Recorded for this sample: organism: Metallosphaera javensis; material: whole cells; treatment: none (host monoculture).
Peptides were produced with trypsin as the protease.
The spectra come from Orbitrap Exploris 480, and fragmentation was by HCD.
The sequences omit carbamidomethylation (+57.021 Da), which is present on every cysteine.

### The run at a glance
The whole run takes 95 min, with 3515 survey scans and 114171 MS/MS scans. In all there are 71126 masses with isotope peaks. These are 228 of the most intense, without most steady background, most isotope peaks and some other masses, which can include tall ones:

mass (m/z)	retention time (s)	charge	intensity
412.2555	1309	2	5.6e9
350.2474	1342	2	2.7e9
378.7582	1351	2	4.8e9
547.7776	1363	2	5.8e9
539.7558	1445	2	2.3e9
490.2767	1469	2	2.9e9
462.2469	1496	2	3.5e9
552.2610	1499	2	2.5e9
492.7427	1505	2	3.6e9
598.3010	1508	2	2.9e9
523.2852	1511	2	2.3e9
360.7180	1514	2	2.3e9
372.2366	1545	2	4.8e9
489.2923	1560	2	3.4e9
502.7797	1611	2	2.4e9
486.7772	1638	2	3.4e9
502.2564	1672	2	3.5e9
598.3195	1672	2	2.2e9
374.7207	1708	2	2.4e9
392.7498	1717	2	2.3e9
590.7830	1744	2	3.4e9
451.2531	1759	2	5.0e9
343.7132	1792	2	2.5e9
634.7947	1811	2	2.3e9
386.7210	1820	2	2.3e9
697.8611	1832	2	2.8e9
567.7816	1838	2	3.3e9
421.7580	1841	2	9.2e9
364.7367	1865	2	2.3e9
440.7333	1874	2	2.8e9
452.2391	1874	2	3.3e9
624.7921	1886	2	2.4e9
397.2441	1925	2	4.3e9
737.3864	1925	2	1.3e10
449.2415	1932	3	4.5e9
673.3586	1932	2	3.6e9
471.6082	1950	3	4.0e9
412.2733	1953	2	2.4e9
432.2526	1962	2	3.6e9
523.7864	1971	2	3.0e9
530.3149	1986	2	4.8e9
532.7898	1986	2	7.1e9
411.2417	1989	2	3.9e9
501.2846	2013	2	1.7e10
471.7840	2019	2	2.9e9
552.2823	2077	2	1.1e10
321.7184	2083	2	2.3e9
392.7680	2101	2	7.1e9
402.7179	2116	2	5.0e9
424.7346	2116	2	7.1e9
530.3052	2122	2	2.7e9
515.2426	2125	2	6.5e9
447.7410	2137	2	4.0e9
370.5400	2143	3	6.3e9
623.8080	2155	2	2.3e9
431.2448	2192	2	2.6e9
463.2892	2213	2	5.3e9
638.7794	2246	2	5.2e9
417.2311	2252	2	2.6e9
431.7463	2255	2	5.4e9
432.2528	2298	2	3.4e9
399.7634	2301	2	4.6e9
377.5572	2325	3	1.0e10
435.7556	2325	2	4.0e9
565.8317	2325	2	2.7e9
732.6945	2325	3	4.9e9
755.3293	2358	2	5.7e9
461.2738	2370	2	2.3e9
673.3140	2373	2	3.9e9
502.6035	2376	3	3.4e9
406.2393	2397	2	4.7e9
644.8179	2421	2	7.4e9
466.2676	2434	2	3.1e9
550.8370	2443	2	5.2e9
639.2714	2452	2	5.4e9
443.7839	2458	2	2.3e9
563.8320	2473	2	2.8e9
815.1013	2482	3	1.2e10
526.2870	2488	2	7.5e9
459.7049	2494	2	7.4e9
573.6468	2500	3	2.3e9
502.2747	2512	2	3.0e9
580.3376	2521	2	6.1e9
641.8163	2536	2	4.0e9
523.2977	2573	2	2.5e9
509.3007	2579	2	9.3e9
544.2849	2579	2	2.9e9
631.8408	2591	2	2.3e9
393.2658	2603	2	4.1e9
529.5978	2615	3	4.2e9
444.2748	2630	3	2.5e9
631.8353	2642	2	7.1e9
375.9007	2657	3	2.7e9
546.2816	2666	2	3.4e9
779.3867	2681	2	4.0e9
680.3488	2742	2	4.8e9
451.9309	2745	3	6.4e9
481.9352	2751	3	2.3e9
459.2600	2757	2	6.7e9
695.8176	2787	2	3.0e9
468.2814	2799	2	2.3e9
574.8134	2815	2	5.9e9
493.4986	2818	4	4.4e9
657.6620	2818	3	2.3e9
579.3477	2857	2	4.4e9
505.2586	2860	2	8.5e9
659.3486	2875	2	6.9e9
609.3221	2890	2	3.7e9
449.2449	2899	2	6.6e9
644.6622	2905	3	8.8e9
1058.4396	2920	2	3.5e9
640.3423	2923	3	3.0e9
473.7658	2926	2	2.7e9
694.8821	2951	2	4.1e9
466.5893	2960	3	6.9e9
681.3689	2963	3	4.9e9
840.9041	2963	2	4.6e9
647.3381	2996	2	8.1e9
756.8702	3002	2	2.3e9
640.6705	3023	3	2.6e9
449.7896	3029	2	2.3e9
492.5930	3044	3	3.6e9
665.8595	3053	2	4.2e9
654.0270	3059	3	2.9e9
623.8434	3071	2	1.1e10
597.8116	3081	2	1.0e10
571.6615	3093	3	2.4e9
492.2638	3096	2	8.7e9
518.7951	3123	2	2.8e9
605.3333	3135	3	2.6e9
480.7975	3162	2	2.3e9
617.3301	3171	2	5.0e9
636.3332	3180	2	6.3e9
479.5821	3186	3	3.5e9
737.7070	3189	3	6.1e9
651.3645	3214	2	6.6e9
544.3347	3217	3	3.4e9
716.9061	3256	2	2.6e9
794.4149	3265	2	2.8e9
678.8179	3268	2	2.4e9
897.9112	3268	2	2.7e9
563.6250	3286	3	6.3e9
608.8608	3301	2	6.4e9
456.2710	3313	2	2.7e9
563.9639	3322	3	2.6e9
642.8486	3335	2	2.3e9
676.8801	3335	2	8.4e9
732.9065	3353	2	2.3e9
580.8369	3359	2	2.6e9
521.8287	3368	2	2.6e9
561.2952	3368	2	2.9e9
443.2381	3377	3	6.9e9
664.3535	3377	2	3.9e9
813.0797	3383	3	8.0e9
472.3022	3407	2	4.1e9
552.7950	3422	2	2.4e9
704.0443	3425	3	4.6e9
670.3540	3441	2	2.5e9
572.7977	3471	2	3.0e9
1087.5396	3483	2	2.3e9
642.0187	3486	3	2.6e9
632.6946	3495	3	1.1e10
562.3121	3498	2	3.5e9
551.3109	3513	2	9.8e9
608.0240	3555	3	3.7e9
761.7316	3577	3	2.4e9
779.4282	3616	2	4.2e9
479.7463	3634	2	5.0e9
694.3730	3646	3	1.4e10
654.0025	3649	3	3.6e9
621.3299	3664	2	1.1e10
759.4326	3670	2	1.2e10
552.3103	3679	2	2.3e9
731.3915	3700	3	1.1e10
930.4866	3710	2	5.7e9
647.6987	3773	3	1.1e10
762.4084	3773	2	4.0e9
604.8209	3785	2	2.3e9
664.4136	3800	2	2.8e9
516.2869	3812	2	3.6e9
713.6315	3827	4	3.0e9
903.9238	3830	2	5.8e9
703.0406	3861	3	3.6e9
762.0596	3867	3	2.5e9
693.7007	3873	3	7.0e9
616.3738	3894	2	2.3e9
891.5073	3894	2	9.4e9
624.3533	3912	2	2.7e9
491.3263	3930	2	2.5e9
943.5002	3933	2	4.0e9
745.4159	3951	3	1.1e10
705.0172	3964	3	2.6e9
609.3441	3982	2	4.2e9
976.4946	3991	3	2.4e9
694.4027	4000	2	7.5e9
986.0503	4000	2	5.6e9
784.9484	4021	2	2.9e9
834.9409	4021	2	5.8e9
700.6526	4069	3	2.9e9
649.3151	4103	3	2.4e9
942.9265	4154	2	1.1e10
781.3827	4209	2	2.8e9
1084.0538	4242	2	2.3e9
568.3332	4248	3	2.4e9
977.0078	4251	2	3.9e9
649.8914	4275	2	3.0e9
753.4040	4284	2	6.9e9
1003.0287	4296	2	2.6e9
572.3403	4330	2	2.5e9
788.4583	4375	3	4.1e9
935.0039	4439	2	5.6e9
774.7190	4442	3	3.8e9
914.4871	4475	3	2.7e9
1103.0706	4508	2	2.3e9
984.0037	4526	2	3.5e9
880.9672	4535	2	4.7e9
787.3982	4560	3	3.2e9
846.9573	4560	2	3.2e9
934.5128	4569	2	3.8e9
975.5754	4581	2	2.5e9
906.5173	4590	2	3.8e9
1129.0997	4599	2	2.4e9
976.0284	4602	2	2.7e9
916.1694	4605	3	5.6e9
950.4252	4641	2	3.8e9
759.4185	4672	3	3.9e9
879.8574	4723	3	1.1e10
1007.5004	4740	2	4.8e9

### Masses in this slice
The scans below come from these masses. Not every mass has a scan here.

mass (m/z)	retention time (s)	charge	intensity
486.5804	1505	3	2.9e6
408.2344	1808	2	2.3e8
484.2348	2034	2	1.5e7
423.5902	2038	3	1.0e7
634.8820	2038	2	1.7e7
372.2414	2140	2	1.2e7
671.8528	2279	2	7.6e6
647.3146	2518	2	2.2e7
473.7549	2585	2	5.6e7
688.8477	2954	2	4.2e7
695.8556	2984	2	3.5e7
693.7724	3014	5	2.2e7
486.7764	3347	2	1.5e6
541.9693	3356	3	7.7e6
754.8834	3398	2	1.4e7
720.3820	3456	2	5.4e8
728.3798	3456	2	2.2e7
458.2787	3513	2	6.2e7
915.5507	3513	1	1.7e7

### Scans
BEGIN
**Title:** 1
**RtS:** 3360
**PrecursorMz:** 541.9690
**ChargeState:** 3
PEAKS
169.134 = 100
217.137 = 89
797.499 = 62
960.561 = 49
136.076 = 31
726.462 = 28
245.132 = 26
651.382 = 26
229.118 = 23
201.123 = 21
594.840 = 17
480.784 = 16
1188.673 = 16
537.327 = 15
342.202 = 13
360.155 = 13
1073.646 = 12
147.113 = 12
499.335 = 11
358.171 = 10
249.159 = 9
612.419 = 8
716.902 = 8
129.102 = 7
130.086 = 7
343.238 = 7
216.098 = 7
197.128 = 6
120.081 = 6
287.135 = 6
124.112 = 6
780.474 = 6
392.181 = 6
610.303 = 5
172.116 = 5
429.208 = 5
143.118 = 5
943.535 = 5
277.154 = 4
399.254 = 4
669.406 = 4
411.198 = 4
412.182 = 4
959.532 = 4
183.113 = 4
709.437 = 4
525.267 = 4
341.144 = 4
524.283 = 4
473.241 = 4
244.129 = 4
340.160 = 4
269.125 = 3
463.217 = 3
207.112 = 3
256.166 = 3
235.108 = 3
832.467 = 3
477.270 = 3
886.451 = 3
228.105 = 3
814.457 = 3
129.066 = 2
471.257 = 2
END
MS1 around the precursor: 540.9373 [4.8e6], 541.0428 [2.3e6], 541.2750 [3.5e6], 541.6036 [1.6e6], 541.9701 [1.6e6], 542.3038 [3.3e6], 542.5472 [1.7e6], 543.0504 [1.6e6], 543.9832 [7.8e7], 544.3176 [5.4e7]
Interpreted peaks: -
Ranking: no reliable match

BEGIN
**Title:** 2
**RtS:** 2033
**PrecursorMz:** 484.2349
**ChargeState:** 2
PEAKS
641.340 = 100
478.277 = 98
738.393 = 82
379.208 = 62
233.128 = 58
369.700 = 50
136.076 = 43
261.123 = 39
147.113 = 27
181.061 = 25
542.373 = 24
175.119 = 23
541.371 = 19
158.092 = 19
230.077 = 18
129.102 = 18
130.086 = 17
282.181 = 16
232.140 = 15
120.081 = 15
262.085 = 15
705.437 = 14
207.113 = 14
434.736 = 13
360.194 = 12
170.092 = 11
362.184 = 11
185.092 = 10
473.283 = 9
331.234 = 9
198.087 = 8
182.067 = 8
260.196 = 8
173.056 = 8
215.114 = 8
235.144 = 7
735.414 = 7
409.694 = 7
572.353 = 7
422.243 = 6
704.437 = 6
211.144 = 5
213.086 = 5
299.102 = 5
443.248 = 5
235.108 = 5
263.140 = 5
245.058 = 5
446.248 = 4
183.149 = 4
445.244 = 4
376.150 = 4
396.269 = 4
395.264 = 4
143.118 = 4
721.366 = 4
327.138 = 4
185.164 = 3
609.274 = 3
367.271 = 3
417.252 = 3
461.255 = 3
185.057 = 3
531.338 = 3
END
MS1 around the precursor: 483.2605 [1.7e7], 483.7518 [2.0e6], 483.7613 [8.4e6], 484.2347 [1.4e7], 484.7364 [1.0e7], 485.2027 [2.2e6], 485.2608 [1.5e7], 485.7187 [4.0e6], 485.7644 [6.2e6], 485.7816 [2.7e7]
Interpreted peaks: 175.119 = y1; 232.140 = y2; 379.208 = y3; 478.277 = y4; 641.340 = y5; 738.393 = y6; 369.700 = y6(2+); 230.077 = b3; 158.092 = y1-NH3; 215.114 = y2-NH3; 362.184 = y3-NH3; 461.255 = y4-NH3; 721.366 = y6-NH3; 173.056 = internal GD; 185.092 = internal DP-CO; 213.086 = internal DP; 233.128 = internal PY-CO; 235.144 = internal YV-CO; 261.123 = internal PY; 263.140 = internal YV; 360.194 = internal PYV; 376.150 = internal DPY; 120.081 = F immonium; 136.076 = Y immonium
Ranking:
* GGDPYVFGR [99%]

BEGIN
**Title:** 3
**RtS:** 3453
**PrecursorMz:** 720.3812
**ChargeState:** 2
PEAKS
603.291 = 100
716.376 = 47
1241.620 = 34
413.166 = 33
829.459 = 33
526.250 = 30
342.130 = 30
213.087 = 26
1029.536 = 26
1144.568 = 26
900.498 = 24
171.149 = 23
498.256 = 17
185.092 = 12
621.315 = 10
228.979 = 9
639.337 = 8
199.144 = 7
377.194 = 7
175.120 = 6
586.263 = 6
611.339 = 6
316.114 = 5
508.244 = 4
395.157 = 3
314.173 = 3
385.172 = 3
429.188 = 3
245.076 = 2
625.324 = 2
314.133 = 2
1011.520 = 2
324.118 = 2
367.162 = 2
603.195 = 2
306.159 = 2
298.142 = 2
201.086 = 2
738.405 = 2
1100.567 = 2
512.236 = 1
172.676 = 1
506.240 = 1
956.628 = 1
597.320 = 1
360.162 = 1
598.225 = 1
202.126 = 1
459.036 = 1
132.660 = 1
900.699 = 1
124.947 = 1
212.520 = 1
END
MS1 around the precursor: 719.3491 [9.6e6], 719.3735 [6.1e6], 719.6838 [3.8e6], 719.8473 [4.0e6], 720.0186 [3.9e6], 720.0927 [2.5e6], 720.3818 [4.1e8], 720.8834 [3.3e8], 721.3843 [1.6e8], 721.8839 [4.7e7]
Interpreted peaks: 175.120 = y1; 306.159 = y2; 377.194 = y3; 506.240 = y4; 603.291 = y5; 716.376 = y6; 829.459 = y7; 900.498 = y8; 1029.536 = y9; 1144.568 = y10; 1241.620 = y11; 621.315 = y11(2+); 199.144 = b2; 586.263 = y5-NH3; 1011.520 = y9-H2O; 171.149 = a2; 185.092 = internal PD-CO; 201.086 = internal EA; 213.087 = internal PD; 245.076 = internal DE; 298.142 = internal PEA; 314.173 = internal EAL; 316.114 = internal DEA; 324.118 = internal PDE-H2O; 342.130 = internal PDE; 413.166 = internal PDEA; 526.250 = internal PDEAL; 639.337 = internal PDEALI
Ranking:
* VVPDEALIPEAMR [99%]

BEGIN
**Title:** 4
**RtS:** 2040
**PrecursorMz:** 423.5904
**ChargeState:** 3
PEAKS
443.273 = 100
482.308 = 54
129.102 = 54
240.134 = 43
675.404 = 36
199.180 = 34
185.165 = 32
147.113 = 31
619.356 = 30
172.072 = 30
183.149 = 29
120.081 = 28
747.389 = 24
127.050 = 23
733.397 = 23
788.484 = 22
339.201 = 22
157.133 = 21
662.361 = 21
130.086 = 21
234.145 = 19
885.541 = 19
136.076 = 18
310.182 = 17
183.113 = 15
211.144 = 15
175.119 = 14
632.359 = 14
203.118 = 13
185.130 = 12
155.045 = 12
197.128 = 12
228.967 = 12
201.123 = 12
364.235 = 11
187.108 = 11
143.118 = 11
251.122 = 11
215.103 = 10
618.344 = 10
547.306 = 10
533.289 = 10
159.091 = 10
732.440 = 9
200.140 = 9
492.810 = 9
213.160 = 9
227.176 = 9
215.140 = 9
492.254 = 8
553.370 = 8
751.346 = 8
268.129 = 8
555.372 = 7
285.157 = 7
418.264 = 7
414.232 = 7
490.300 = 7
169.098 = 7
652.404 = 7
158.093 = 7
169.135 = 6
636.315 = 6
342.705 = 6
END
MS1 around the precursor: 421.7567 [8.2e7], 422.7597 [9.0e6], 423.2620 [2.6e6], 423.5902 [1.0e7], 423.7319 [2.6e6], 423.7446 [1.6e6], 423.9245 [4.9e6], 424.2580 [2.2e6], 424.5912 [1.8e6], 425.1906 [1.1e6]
Interpreted peaks: 147.113 = y1; 234.145 = y2; 418.264 = y4; 547.306 = y5; 675.404 = y6; 788.484 = y7; 885.541 = y8; 443.273 = y8(2+); 492.810 = y9(2+); 172.072 = b2; 285.157 = b3; 129.102 = y1-H2O; 130.086 = y1-NH3; 201.123 = y4-NH3(2+); 155.045 = b2-NH3; 268.129 = b3-NH3; 652.404 = internal PLKEAL
Ranking:
* GNIVPLKEALSK [99%]

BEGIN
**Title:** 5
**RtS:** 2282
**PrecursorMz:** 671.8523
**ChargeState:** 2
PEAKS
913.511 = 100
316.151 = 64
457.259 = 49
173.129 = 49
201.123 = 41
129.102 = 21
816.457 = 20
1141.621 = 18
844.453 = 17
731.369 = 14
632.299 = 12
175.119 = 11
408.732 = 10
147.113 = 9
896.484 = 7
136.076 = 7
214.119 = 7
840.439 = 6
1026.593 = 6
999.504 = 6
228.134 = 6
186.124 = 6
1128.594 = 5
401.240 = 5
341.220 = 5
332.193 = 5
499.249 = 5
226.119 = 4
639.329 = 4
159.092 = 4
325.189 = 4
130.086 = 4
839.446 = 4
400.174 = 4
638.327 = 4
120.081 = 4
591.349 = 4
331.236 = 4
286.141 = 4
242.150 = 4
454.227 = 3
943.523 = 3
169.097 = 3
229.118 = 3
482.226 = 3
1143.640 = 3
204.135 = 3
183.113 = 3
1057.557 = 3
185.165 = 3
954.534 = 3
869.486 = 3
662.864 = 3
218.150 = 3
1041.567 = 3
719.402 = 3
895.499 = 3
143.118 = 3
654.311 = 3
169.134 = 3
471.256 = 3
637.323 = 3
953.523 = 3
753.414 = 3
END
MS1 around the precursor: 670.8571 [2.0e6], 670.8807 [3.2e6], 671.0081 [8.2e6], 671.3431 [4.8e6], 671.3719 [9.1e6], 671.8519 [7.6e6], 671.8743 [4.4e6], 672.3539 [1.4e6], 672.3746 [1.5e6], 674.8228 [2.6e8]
Interpreted peaks: 147.113 = y1; 204.135 = y2; 332.193 = y4; 632.299 = y7; 731.369 = y8; 844.453 = y9; 943.523 = y10; 1057.557 = y11; 286.141 = b3; 499.249 = b5; 896.484 = b9; 129.102 = y1-H2O; 130.086 = y1-NH3; 186.124 = y2-H2O; 482.226 = b5-NH3; 471.256 = a5
Ranking:
* GDINVIVGQN(deam)GAGK [85%]

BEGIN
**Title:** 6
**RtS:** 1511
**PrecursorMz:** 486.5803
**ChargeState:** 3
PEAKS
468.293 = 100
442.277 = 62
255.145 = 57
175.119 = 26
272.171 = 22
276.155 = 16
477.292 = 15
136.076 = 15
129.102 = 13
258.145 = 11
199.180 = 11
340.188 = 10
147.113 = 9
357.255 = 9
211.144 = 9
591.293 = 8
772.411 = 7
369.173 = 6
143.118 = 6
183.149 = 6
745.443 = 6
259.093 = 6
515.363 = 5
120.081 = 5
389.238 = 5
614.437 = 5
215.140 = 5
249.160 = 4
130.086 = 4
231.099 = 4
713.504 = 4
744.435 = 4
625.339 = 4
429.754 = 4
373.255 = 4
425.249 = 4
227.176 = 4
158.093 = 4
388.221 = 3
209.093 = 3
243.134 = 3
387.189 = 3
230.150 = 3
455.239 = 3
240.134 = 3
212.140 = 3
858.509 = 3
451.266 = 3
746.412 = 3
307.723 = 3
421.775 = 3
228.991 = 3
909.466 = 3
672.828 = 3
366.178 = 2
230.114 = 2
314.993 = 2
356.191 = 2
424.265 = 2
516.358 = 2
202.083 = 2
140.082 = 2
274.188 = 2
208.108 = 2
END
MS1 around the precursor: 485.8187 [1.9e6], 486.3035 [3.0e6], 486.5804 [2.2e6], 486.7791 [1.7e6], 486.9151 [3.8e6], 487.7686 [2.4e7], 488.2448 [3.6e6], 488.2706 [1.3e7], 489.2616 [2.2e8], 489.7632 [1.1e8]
Interpreted peaks: 175.119 = y1; 274.188 = y2; 373.255 = y3; 625.339 = y5; 772.411 = y6; 909.466 = y7; 455.239 = y7(2+); 591.293 = y10(2+); 672.828 = y11(2+); 158.093 = y1-NH3; 249.160 = a2; 120.081 = F immonium; 136.076 = Y immonium
Ranking:
* LYSNAHFHDVVR [99%]

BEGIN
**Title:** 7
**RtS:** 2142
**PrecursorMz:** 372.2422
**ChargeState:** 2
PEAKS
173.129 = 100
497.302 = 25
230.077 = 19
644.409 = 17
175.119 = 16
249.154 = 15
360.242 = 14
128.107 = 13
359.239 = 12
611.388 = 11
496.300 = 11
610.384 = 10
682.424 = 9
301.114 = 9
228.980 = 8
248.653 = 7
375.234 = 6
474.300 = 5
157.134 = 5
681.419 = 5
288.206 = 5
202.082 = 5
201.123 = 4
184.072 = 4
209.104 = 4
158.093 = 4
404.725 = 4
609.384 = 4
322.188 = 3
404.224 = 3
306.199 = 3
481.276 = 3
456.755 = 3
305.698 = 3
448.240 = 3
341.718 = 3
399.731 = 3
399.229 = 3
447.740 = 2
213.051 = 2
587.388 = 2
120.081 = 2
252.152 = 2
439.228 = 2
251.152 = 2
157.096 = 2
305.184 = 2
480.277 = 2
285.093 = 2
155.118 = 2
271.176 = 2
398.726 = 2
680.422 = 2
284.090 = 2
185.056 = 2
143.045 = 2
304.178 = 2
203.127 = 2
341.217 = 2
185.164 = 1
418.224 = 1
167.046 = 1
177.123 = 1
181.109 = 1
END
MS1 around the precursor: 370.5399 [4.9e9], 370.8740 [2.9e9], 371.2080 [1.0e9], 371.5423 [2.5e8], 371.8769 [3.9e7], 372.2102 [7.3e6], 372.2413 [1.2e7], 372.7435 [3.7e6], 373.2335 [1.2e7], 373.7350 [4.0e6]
Interpreted peaks: 175.119 = y1; 288.206 = y2; 375.234 = y3; 474.300 = y4; 587.388 = y5; 644.409 = y6; 157.096 = b2; 158.093 = y1-NH3; 271.176 = y2-NH3
Ranking:
* VGLVSLR [90%]

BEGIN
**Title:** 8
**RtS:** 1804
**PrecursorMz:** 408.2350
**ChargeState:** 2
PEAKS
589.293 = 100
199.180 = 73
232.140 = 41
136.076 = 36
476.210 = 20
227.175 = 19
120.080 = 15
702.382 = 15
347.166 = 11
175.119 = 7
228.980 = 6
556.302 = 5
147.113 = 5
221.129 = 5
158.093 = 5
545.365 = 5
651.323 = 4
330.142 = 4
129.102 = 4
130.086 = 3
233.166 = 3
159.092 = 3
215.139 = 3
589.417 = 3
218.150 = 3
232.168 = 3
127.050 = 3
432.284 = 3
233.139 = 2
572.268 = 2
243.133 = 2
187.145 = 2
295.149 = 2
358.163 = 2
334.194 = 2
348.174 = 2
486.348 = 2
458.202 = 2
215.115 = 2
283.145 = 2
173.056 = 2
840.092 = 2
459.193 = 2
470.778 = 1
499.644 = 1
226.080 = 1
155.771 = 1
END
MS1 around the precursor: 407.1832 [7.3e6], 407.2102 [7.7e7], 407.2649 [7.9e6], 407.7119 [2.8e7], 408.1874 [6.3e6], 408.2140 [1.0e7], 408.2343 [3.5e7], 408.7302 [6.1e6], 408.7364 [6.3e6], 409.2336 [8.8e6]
Interpreted peaks: -
Ranking: no peptide assigned

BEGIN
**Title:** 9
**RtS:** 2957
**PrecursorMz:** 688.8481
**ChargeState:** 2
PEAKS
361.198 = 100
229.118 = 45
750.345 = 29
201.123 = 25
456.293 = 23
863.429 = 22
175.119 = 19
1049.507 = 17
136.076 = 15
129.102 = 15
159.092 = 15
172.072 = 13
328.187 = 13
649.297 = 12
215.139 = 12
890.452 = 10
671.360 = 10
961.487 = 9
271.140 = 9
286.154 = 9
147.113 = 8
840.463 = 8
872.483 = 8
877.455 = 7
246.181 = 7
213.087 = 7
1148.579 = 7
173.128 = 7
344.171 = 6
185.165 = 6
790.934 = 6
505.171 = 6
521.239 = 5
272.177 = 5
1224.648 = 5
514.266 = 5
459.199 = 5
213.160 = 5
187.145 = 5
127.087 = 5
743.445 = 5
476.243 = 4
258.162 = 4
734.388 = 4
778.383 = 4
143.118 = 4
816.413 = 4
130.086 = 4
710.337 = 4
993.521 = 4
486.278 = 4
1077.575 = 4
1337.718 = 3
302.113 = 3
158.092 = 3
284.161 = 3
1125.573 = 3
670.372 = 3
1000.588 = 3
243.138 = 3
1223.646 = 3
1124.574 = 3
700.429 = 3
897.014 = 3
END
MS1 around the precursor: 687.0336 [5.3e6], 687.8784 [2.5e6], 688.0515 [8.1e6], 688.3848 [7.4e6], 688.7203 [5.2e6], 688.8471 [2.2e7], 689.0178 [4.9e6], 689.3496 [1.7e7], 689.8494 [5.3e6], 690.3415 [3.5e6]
Interpreted peaks: 147.113 = y1; 246.181 = y2; 521.239 = y4; 649.297 = y6; 750.345 = y7; 863.429 = y8; 1049.507 = y9; 1148.579 = y10; 229.118 = b2; 328.187 = b3; 514.266 = b4; 129.102 = y1-H2O; 130.086 = y1-NH3; 201.123 = a2; 159.092 = W immonium
Ranking:
* VEVWITGACDVK [99%]

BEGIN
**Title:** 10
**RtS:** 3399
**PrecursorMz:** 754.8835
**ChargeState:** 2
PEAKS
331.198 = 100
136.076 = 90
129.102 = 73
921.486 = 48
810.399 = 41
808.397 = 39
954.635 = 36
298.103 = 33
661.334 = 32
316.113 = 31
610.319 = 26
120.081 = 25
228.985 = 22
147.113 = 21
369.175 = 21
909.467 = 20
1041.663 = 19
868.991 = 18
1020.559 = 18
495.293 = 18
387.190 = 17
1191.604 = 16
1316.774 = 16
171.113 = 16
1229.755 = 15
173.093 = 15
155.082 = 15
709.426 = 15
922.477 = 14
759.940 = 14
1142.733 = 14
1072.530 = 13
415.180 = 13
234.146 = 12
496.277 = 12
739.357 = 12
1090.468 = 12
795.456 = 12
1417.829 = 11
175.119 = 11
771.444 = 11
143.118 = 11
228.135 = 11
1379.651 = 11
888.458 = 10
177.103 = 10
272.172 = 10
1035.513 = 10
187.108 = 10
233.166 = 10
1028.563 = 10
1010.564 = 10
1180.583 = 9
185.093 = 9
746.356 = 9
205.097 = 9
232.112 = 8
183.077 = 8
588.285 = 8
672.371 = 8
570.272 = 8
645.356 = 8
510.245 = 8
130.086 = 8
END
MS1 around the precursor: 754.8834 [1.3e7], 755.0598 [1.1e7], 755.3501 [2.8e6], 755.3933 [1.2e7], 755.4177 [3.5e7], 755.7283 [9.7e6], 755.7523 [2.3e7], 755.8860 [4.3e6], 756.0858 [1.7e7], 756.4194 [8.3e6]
Interpreted peaks: 147.113 = y1; 234.146 = y2; 331.198 = y3; 661.334 = y6; 808.397 = y7; 921.486 = y8; 1020.559 = y9; 1180.583 = y10; 171.113 = b2; 228.135 = b3; 588.285 = b6; 129.102 = y1-H2O; 130.086 = y1-NH3; 570.272 = b6-H2O; 143.118 = a2; 120.081 = F immonium
Ranking:
* LGGTCVLFGCIPSK [99%]
Another precursor seems to contribute: KFPGLEVLGSYYVAEDGKYK [z=3] - 495.293 = y4; 610.319 = y5; 672.371 = b6; 771.444 = b7; 810.399 = y7; 909.467 = y8; 1072.530 = y9; 1379.651 = y12

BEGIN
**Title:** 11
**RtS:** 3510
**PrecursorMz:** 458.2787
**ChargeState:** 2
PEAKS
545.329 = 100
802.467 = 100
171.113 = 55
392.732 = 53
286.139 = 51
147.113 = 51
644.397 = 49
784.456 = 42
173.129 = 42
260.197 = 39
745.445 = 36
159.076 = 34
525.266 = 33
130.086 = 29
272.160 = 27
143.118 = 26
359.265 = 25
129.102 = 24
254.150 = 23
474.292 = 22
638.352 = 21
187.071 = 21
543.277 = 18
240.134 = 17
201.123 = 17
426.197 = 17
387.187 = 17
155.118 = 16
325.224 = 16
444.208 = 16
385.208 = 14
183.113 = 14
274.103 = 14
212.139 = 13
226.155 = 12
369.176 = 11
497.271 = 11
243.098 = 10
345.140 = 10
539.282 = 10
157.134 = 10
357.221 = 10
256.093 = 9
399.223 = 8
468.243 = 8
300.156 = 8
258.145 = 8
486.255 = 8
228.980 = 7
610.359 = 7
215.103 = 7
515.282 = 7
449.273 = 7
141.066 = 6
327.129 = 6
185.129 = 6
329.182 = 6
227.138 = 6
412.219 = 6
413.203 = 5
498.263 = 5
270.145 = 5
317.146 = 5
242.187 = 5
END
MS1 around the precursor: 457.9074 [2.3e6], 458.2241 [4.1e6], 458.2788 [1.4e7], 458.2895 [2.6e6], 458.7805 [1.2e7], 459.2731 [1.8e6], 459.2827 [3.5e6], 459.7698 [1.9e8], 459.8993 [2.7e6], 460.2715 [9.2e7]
Interpreted peaks: 147.113 = y1; 260.197 = y2; 359.265 = y3; 474.292 = y4; 545.329 = y5; 644.397 = y6; 745.445 = y7; 802.467 = y8; 171.113 = b2; 272.160 = b3; 129.102 = y1-H2O; 130.086 = y1-NH3; 242.187 = y2-H2O; 784.456 = y8-H2O; 392.732 = y8-H2O(2+); 254.150 = b3-H2O; 539.282 = b6-H2O; 638.352 = b7-H2O; 143.118 = a2; 449.273 = prec-H2O(2+); 141.066 = internal GT-H2O; 159.076 = internal GT; 173.129 = internal TV-CO; 183.113 = internal TV-H2O; 187.071 = internal AD; 201.123 = internal TV; 215.103 = internal DV; 240.134 = internal GTV-H2O; 258.145 = internal GTV; 286.139 = internal VAD; 329.182 = internal GTVA; 385.208 = internal VADV; 387.187 = internal TVAD; 399.223 = internal ADVI
Ranking:
* LGTVADVIK [99%]

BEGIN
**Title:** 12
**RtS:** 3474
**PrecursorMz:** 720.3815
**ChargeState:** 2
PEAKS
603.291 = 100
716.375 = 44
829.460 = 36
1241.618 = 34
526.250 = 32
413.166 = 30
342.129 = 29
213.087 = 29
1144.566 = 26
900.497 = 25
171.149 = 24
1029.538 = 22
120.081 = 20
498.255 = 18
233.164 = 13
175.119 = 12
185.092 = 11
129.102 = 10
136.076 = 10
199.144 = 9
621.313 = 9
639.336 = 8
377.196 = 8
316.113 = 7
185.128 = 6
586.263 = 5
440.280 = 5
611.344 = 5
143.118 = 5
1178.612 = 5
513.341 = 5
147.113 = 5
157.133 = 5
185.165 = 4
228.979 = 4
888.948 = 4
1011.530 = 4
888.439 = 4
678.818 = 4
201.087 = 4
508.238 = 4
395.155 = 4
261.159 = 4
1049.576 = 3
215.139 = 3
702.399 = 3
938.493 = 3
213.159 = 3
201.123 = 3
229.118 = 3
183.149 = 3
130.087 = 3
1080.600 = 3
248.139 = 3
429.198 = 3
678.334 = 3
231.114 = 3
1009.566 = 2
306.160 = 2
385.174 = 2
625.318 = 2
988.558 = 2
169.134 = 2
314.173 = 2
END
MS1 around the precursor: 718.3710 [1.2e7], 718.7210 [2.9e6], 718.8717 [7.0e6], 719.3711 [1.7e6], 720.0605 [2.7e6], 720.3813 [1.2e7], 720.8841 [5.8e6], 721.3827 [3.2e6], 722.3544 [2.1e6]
Same precursor as scan 3 and at about the same time. Recurring here: that scan's y5, y6, y7, y8, y9, y10, y11 and y11(2+).
Interpreted peaks: 175.119 = y1; 306.160 = y2; 377.196 = y3; 603.291 = y5; 716.375 = y6; 829.460 = y7; 900.497 = y8; 1029.538 = y9; 1144.566 = y10; 1241.618 = y11; 621.313 = y11(2+); 199.144 = b2; 586.263 = y5-NH3; 1011.530 = y9-H2O; 171.149 = a2; 157.133 = internal AL-CO; 185.092 = internal PD-CO; 185.128 = internal AL; 201.087 = internal EA; 213.087 = internal PD; 314.173 = internal EAL; 316.113 = internal DEA; 342.129 = internal PDE; 413.166 = internal PDEA; 429.198 = internal DEAL; 526.250 = internal PDEAL; 639.336 = internal PDEALI
Ranking:
* VVPDEALIPEAMR [99%]

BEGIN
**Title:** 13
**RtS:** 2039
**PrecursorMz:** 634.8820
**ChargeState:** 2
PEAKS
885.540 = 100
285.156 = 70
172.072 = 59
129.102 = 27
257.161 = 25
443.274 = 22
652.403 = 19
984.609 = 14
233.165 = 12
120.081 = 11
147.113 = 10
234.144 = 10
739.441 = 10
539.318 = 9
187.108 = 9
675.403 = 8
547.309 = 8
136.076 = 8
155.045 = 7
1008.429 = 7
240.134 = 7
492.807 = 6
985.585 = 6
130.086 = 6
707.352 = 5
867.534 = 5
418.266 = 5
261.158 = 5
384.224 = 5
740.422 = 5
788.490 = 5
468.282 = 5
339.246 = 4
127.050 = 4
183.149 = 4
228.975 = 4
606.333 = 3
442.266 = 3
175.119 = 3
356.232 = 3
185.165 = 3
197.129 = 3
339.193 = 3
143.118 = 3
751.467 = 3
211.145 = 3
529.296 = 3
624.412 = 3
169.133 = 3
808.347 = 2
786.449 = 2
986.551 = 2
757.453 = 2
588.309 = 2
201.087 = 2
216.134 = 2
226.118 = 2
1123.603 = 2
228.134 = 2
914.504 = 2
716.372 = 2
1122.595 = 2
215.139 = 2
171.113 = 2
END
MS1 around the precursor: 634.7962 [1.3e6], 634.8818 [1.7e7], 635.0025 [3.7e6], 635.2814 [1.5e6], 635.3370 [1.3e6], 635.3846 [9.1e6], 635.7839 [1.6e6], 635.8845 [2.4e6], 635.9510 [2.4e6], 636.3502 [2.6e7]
The same neutral mass as scan 4, in a different charge state and at about the same time. The peaks in common include scan 4's y2, y4, y5, y6, y7, y8, y8(2+) and y9(2+).
Interpreted peaks: 147.113 = y1; 234.144 = y2; 418.266 = y4; 547.309 = y5; 675.403 = y6; 788.490 = y7; 885.540 = y8; 443.274 = y8(2+); 984.609 = y9; 492.807 = y9(2+); 172.072 = b2; 285.156 = b3; 384.224 = b4; 129.102 = y1-H2O; 130.086 = y1-NH3; 216.134 = y2-H2O; 529.296 = y5-H2O; 867.534 = y8-H2O; 155.045 = b2-NH3; 257.161 = a3; 356.232 = a4; 169.133 = internal VP-CO; 183.149 = internal PL-CO; 197.129 = internal VP; 201.087 = internal EA; 211.145 = internal PL; 228.134 = internal NI; 442.266 = internal LKEA; 468.282 = internal PLKE; 539.318 = internal PLKEA; 652.403 = internal PLKEAL
Ranking:
* GNIVPLKEALSK [99%]

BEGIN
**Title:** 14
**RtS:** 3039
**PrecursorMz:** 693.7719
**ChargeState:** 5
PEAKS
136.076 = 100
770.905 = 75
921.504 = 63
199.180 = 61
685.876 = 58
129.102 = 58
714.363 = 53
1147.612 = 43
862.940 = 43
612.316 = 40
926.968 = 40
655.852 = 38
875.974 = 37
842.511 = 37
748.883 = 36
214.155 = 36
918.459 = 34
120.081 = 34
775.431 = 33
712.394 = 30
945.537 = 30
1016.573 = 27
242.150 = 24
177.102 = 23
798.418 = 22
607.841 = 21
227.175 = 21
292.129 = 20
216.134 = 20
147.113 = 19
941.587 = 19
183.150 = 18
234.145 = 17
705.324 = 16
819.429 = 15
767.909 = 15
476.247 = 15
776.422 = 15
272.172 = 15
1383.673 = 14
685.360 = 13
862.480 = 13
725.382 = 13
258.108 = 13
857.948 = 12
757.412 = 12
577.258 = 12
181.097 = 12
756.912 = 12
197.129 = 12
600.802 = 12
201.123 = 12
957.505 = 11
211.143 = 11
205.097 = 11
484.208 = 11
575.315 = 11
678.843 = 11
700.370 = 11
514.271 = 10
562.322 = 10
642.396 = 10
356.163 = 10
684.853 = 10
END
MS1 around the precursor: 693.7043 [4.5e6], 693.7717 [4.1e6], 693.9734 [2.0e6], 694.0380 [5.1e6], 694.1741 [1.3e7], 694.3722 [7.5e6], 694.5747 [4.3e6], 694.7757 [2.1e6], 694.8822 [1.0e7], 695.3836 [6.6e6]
Interpreted peaks: 147.113 = y1; 234.145 = y2; 562.322 = y6; 725.382 = y7; 921.504 = y9; 655.852 = y13(2+); 712.394 = y14(2+); 776.422 = y15(2+); 857.948 = y16(2+); 205.097 = b2; 600.802 = b11(2+); 678.843 = b13(2+); 714.363 = b14(2+); 770.905 = b15(2+); 514.271 = b15(3+); 819.429 = b16(2+); 875.974 = b17(2+); 957.505 = b18(2+); 129.102 = y1-H2O; 216.134 = y2-H2O; 767.909 = y15-NH3(2+); 177.102 = a2; 183.150 = internal LP-CO; 197.129 = internal PV; 201.123 = internal IS; 211.143 = internal LP; 214.155 = internal QI-CO; 242.150 = internal QI; 292.129 = internal YQ; 120.081 = F immonium; 136.076 = Y immonium
Ranking:
* GFVVSHAHLDHVGALPIYQISSSKPVYGTGISK [90%]

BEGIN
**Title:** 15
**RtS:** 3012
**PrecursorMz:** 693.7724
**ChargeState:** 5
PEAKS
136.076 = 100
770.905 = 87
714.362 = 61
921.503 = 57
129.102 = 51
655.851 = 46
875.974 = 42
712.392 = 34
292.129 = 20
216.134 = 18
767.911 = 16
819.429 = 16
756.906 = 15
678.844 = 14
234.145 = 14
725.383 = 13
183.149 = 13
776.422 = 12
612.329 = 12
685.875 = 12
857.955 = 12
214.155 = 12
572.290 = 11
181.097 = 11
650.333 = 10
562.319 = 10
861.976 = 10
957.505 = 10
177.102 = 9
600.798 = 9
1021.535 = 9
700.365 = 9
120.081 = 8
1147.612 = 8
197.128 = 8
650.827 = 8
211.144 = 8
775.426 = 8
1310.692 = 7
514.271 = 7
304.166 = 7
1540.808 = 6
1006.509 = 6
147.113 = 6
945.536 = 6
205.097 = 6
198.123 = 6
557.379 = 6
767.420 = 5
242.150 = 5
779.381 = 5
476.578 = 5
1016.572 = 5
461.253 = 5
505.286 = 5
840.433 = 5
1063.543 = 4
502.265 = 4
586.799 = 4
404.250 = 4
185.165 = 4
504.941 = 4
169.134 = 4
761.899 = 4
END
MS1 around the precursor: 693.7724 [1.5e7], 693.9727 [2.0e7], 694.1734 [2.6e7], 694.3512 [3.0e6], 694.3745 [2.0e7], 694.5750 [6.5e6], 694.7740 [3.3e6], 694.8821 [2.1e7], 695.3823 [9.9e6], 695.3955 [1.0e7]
Same precursor as scan 14 and at about the same time. Recurring here: scan 14's y2, y6, y7, y9, y13(2+), y14(2+), y15(2+) and y16(2+).
Interpreted peaks: 147.113 = y1; 234.145 = y2; 404.250 = y4; 562.319 = y6; 725.383 = y7; 921.503 = y9; 461.253 = y9(2+); 1310.692 = y13; 655.851 = y13(2+); 712.392 = y14(2+); 776.422 = y15(2+); 857.955 = y16(2+); 205.097 = b2; 304.166 = b3; 600.798 = b11(2+); 650.333 = b12(2+); 678.844 = b13(2+); 714.362 = b14(2+); 476.578 = b14(3+); 1540.808 = b15; 770.905 = b15(2+); 514.271 = b15(3+); 819.429 = b16(2+); 875.974 = b17(2+); 957.505 = b18(2+); 1021.535 = b19(2+); 129.102 = y1-H2O; 216.134 = y2-H2O; 767.420 = y15-H2O(2+); 767.911 = y15-NH3(2+); 761.899 = b15-H2O(2+); 177.102 = a2; 169.134 = internal PV-CO; 183.149 = internal LP-CO; 197.128 = internal PV; 211.144 = internal LP; 214.155 = internal QI-CO; 242.150 = internal QI; 292.129 = internal YQ; 502.265 = internal PIYQ; 120.081 = F immonium; 136.076 = Y immonium
Ranking:
* GFVVSHAHLDHVGALPIYQISSSKPVYGTGISK [99%]

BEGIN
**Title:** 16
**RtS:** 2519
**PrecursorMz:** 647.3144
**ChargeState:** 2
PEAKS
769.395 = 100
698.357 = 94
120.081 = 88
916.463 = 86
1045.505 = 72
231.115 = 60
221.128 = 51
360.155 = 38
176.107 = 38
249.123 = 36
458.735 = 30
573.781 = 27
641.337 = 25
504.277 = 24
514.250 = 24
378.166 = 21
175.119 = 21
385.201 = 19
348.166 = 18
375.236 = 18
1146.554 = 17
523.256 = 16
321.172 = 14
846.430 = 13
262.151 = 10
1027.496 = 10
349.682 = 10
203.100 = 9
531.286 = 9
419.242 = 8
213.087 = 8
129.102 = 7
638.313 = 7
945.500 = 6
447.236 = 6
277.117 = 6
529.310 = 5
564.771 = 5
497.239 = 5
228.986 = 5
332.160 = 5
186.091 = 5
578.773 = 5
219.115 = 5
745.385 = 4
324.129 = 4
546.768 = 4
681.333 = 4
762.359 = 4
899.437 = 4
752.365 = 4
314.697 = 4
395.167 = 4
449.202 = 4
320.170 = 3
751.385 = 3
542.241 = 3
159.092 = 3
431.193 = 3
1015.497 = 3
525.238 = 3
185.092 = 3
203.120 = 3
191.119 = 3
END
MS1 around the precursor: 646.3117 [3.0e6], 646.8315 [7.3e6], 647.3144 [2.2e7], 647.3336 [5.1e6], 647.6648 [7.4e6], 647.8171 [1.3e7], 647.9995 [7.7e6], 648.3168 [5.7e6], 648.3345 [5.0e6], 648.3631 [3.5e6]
Interpreted peaks: 175.119 = y1; 262.151 = y2; 375.236 = y3; 504.277 = y4; 641.337 = y5; 321.172 = y5(2+); 698.357 = y6; 349.682 = y6(2+); 769.395 = y7; 385.201 = y7(2+); 916.463 = y8; 458.735 = y8(2+); 1045.505 = y9; 523.256 = y9(2+); 1146.554 = y10; 573.781 = y10(2+); 249.123 = b2; 378.166 = b3; 525.238 = b4; 681.333 = y6-NH3; 751.385 = y7-H2O; 752.365 = y7-NH3; 899.437 = y8-NH3; 1027.496 = y9-H2O; 514.250 = y9-H2O(2+); 564.771 = y10-H2O(2+); 231.115 = b2-H2O; 360.155 = b3-H2O; 221.128 = a2; 497.239 = a4; 638.313 = prec-H2O(2+); 191.119 = internal FA-CO; 219.115 = internal FA; 277.117 = internal EF; 324.129 = internal GHE; 395.167 = internal AGHE; 449.202 = internal TEFA; 120.081 = F immonium
Ranking:
* FTEFAGHELSR [99%]

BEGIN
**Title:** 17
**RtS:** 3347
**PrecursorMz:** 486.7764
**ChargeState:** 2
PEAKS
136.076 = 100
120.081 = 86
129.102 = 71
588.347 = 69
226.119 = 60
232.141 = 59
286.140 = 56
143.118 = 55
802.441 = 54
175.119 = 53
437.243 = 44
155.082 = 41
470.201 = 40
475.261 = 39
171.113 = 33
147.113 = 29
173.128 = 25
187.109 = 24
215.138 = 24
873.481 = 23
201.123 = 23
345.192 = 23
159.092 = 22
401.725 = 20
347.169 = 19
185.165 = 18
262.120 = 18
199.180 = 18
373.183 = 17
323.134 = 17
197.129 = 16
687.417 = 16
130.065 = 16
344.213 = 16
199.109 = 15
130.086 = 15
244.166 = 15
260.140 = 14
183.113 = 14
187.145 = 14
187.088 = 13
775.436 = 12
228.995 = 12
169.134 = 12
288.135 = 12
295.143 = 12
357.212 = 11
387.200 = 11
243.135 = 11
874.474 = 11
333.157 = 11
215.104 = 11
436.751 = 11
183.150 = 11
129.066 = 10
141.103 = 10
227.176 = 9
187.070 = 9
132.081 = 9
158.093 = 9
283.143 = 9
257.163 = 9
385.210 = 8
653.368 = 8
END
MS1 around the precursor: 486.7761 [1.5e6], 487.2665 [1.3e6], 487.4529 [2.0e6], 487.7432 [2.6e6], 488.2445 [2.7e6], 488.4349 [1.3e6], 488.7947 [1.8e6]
Interpreted peaks: 175.119 = y1; 232.141 = y2; 347.169 = y3; 475.261 = y4; 588.347 = y5; 687.417 = y6; 344.213 = y6(2+); 802.441 = y7; 401.725 = y7(2+); 873.481 = y8; 437.243 = y8(2+); 171.113 = b2; 286.140 = b3; 385.210 = b4; 158.093 = y1-NH3; 143.118 = a2; 357.212 = a4
Ranking:
* VADVIKDGR [99%]

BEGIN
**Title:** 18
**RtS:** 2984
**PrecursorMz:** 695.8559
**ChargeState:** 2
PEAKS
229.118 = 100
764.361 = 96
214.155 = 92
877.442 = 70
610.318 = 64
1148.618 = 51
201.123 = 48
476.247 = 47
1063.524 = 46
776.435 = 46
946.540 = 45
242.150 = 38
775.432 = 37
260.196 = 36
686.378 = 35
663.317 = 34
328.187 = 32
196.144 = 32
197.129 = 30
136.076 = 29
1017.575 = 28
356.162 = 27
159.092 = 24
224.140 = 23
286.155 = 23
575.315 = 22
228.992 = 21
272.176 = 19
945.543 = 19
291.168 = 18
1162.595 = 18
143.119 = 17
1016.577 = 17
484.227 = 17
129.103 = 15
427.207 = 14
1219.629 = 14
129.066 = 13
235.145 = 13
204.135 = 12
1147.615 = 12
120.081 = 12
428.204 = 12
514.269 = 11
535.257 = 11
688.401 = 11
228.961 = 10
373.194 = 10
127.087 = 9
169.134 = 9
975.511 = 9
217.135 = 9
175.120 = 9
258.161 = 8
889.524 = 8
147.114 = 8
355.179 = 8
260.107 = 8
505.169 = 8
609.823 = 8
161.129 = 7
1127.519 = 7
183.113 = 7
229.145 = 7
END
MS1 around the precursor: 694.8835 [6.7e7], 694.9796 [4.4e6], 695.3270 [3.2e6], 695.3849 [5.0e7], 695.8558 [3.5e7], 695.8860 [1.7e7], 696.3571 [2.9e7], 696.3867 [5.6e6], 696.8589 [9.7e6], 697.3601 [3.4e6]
Interpreted peaks: -
Ranking: not identified

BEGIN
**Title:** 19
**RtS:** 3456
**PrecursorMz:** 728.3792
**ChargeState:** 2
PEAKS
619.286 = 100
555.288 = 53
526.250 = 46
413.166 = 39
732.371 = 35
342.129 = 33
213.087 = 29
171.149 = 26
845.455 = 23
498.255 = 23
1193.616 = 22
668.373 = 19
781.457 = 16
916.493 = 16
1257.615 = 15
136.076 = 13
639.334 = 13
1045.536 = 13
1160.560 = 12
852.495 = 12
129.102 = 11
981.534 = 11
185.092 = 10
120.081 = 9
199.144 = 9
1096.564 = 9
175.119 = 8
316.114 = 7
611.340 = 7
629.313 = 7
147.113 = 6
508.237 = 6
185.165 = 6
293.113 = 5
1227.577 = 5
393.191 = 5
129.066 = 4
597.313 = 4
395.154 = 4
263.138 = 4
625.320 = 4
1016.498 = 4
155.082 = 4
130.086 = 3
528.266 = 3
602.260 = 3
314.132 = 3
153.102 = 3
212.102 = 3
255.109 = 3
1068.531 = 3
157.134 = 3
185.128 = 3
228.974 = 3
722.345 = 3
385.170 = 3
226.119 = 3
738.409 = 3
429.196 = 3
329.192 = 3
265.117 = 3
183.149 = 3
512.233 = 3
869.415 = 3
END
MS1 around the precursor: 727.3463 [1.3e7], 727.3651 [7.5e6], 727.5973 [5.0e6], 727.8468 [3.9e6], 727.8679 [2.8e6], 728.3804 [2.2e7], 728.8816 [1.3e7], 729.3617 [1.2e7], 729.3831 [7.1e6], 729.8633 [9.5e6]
Compared with scan 12, this peptide measures about 16.00 Da heavier. The peaks in common include scan 12's b2 and y1. Moved by the same mass: scan 12's y3 to 393.191, y5 to 619.286, y6 to 732.371, y7 to 845.455, y8 to 916.493.
Interpreted peaks: 175.119 = y1; 393.191 = y3; 619.286 = y5; 732.371 = y6; 845.455 = y7; 916.493 = y8; 1045.536 = y9; 1160.560 = y10; 1257.615 = y11; 629.313 = y11(2+); 199.144 = b2; 329.192 = y3-CH4SO; 555.288 = y5-CH4SO; 602.260 = y5-NH3; 668.373 = y6-CH4SO; 781.457 = y7-CH4SO; 852.495 = y8-CH4SO; 981.534 = y9-CH4SO; 1096.564 = y10-CH4SO; 1193.616 = y11-CH4SO; 597.313 = y11-CH4SO(2+); 171.149 = a2; 316.114 = internal DEA; 342.129 = internal PDE; 413.166 = internal PDEA; 429.196 = internal DEAL; 526.250 = internal PDEAL; 639.334 = internal PDEALI
Ranking:
* VVPDEALIPEAM(ox)R [99%]

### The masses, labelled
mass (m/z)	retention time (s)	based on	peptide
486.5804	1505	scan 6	LYSNAHFHDVVR
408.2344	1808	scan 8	unknown
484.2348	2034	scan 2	GGDPYVFGR
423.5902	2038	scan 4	GNIVPLKEALSK
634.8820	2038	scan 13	GNIVPLKEALSK
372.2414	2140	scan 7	VGLVSLR
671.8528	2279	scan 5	GDINVIVGQN(deam)GAGK
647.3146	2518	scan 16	FTEFAGHELSR
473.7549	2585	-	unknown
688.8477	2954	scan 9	VEVWITGACDVK
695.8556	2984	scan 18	unknown
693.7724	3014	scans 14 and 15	GFVVSHAHLDHVGALPIYQISSSKPVYGTGISK
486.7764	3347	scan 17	VADVIKDGR
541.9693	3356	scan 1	unknown
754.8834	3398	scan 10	LGGTCVLFGCIPSK
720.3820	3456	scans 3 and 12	VVPDEALIPEAMR
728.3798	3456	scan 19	VVPDEALIPEAM(ox)R
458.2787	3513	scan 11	LGTVADVIK
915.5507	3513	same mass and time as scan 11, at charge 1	LGTVADVIK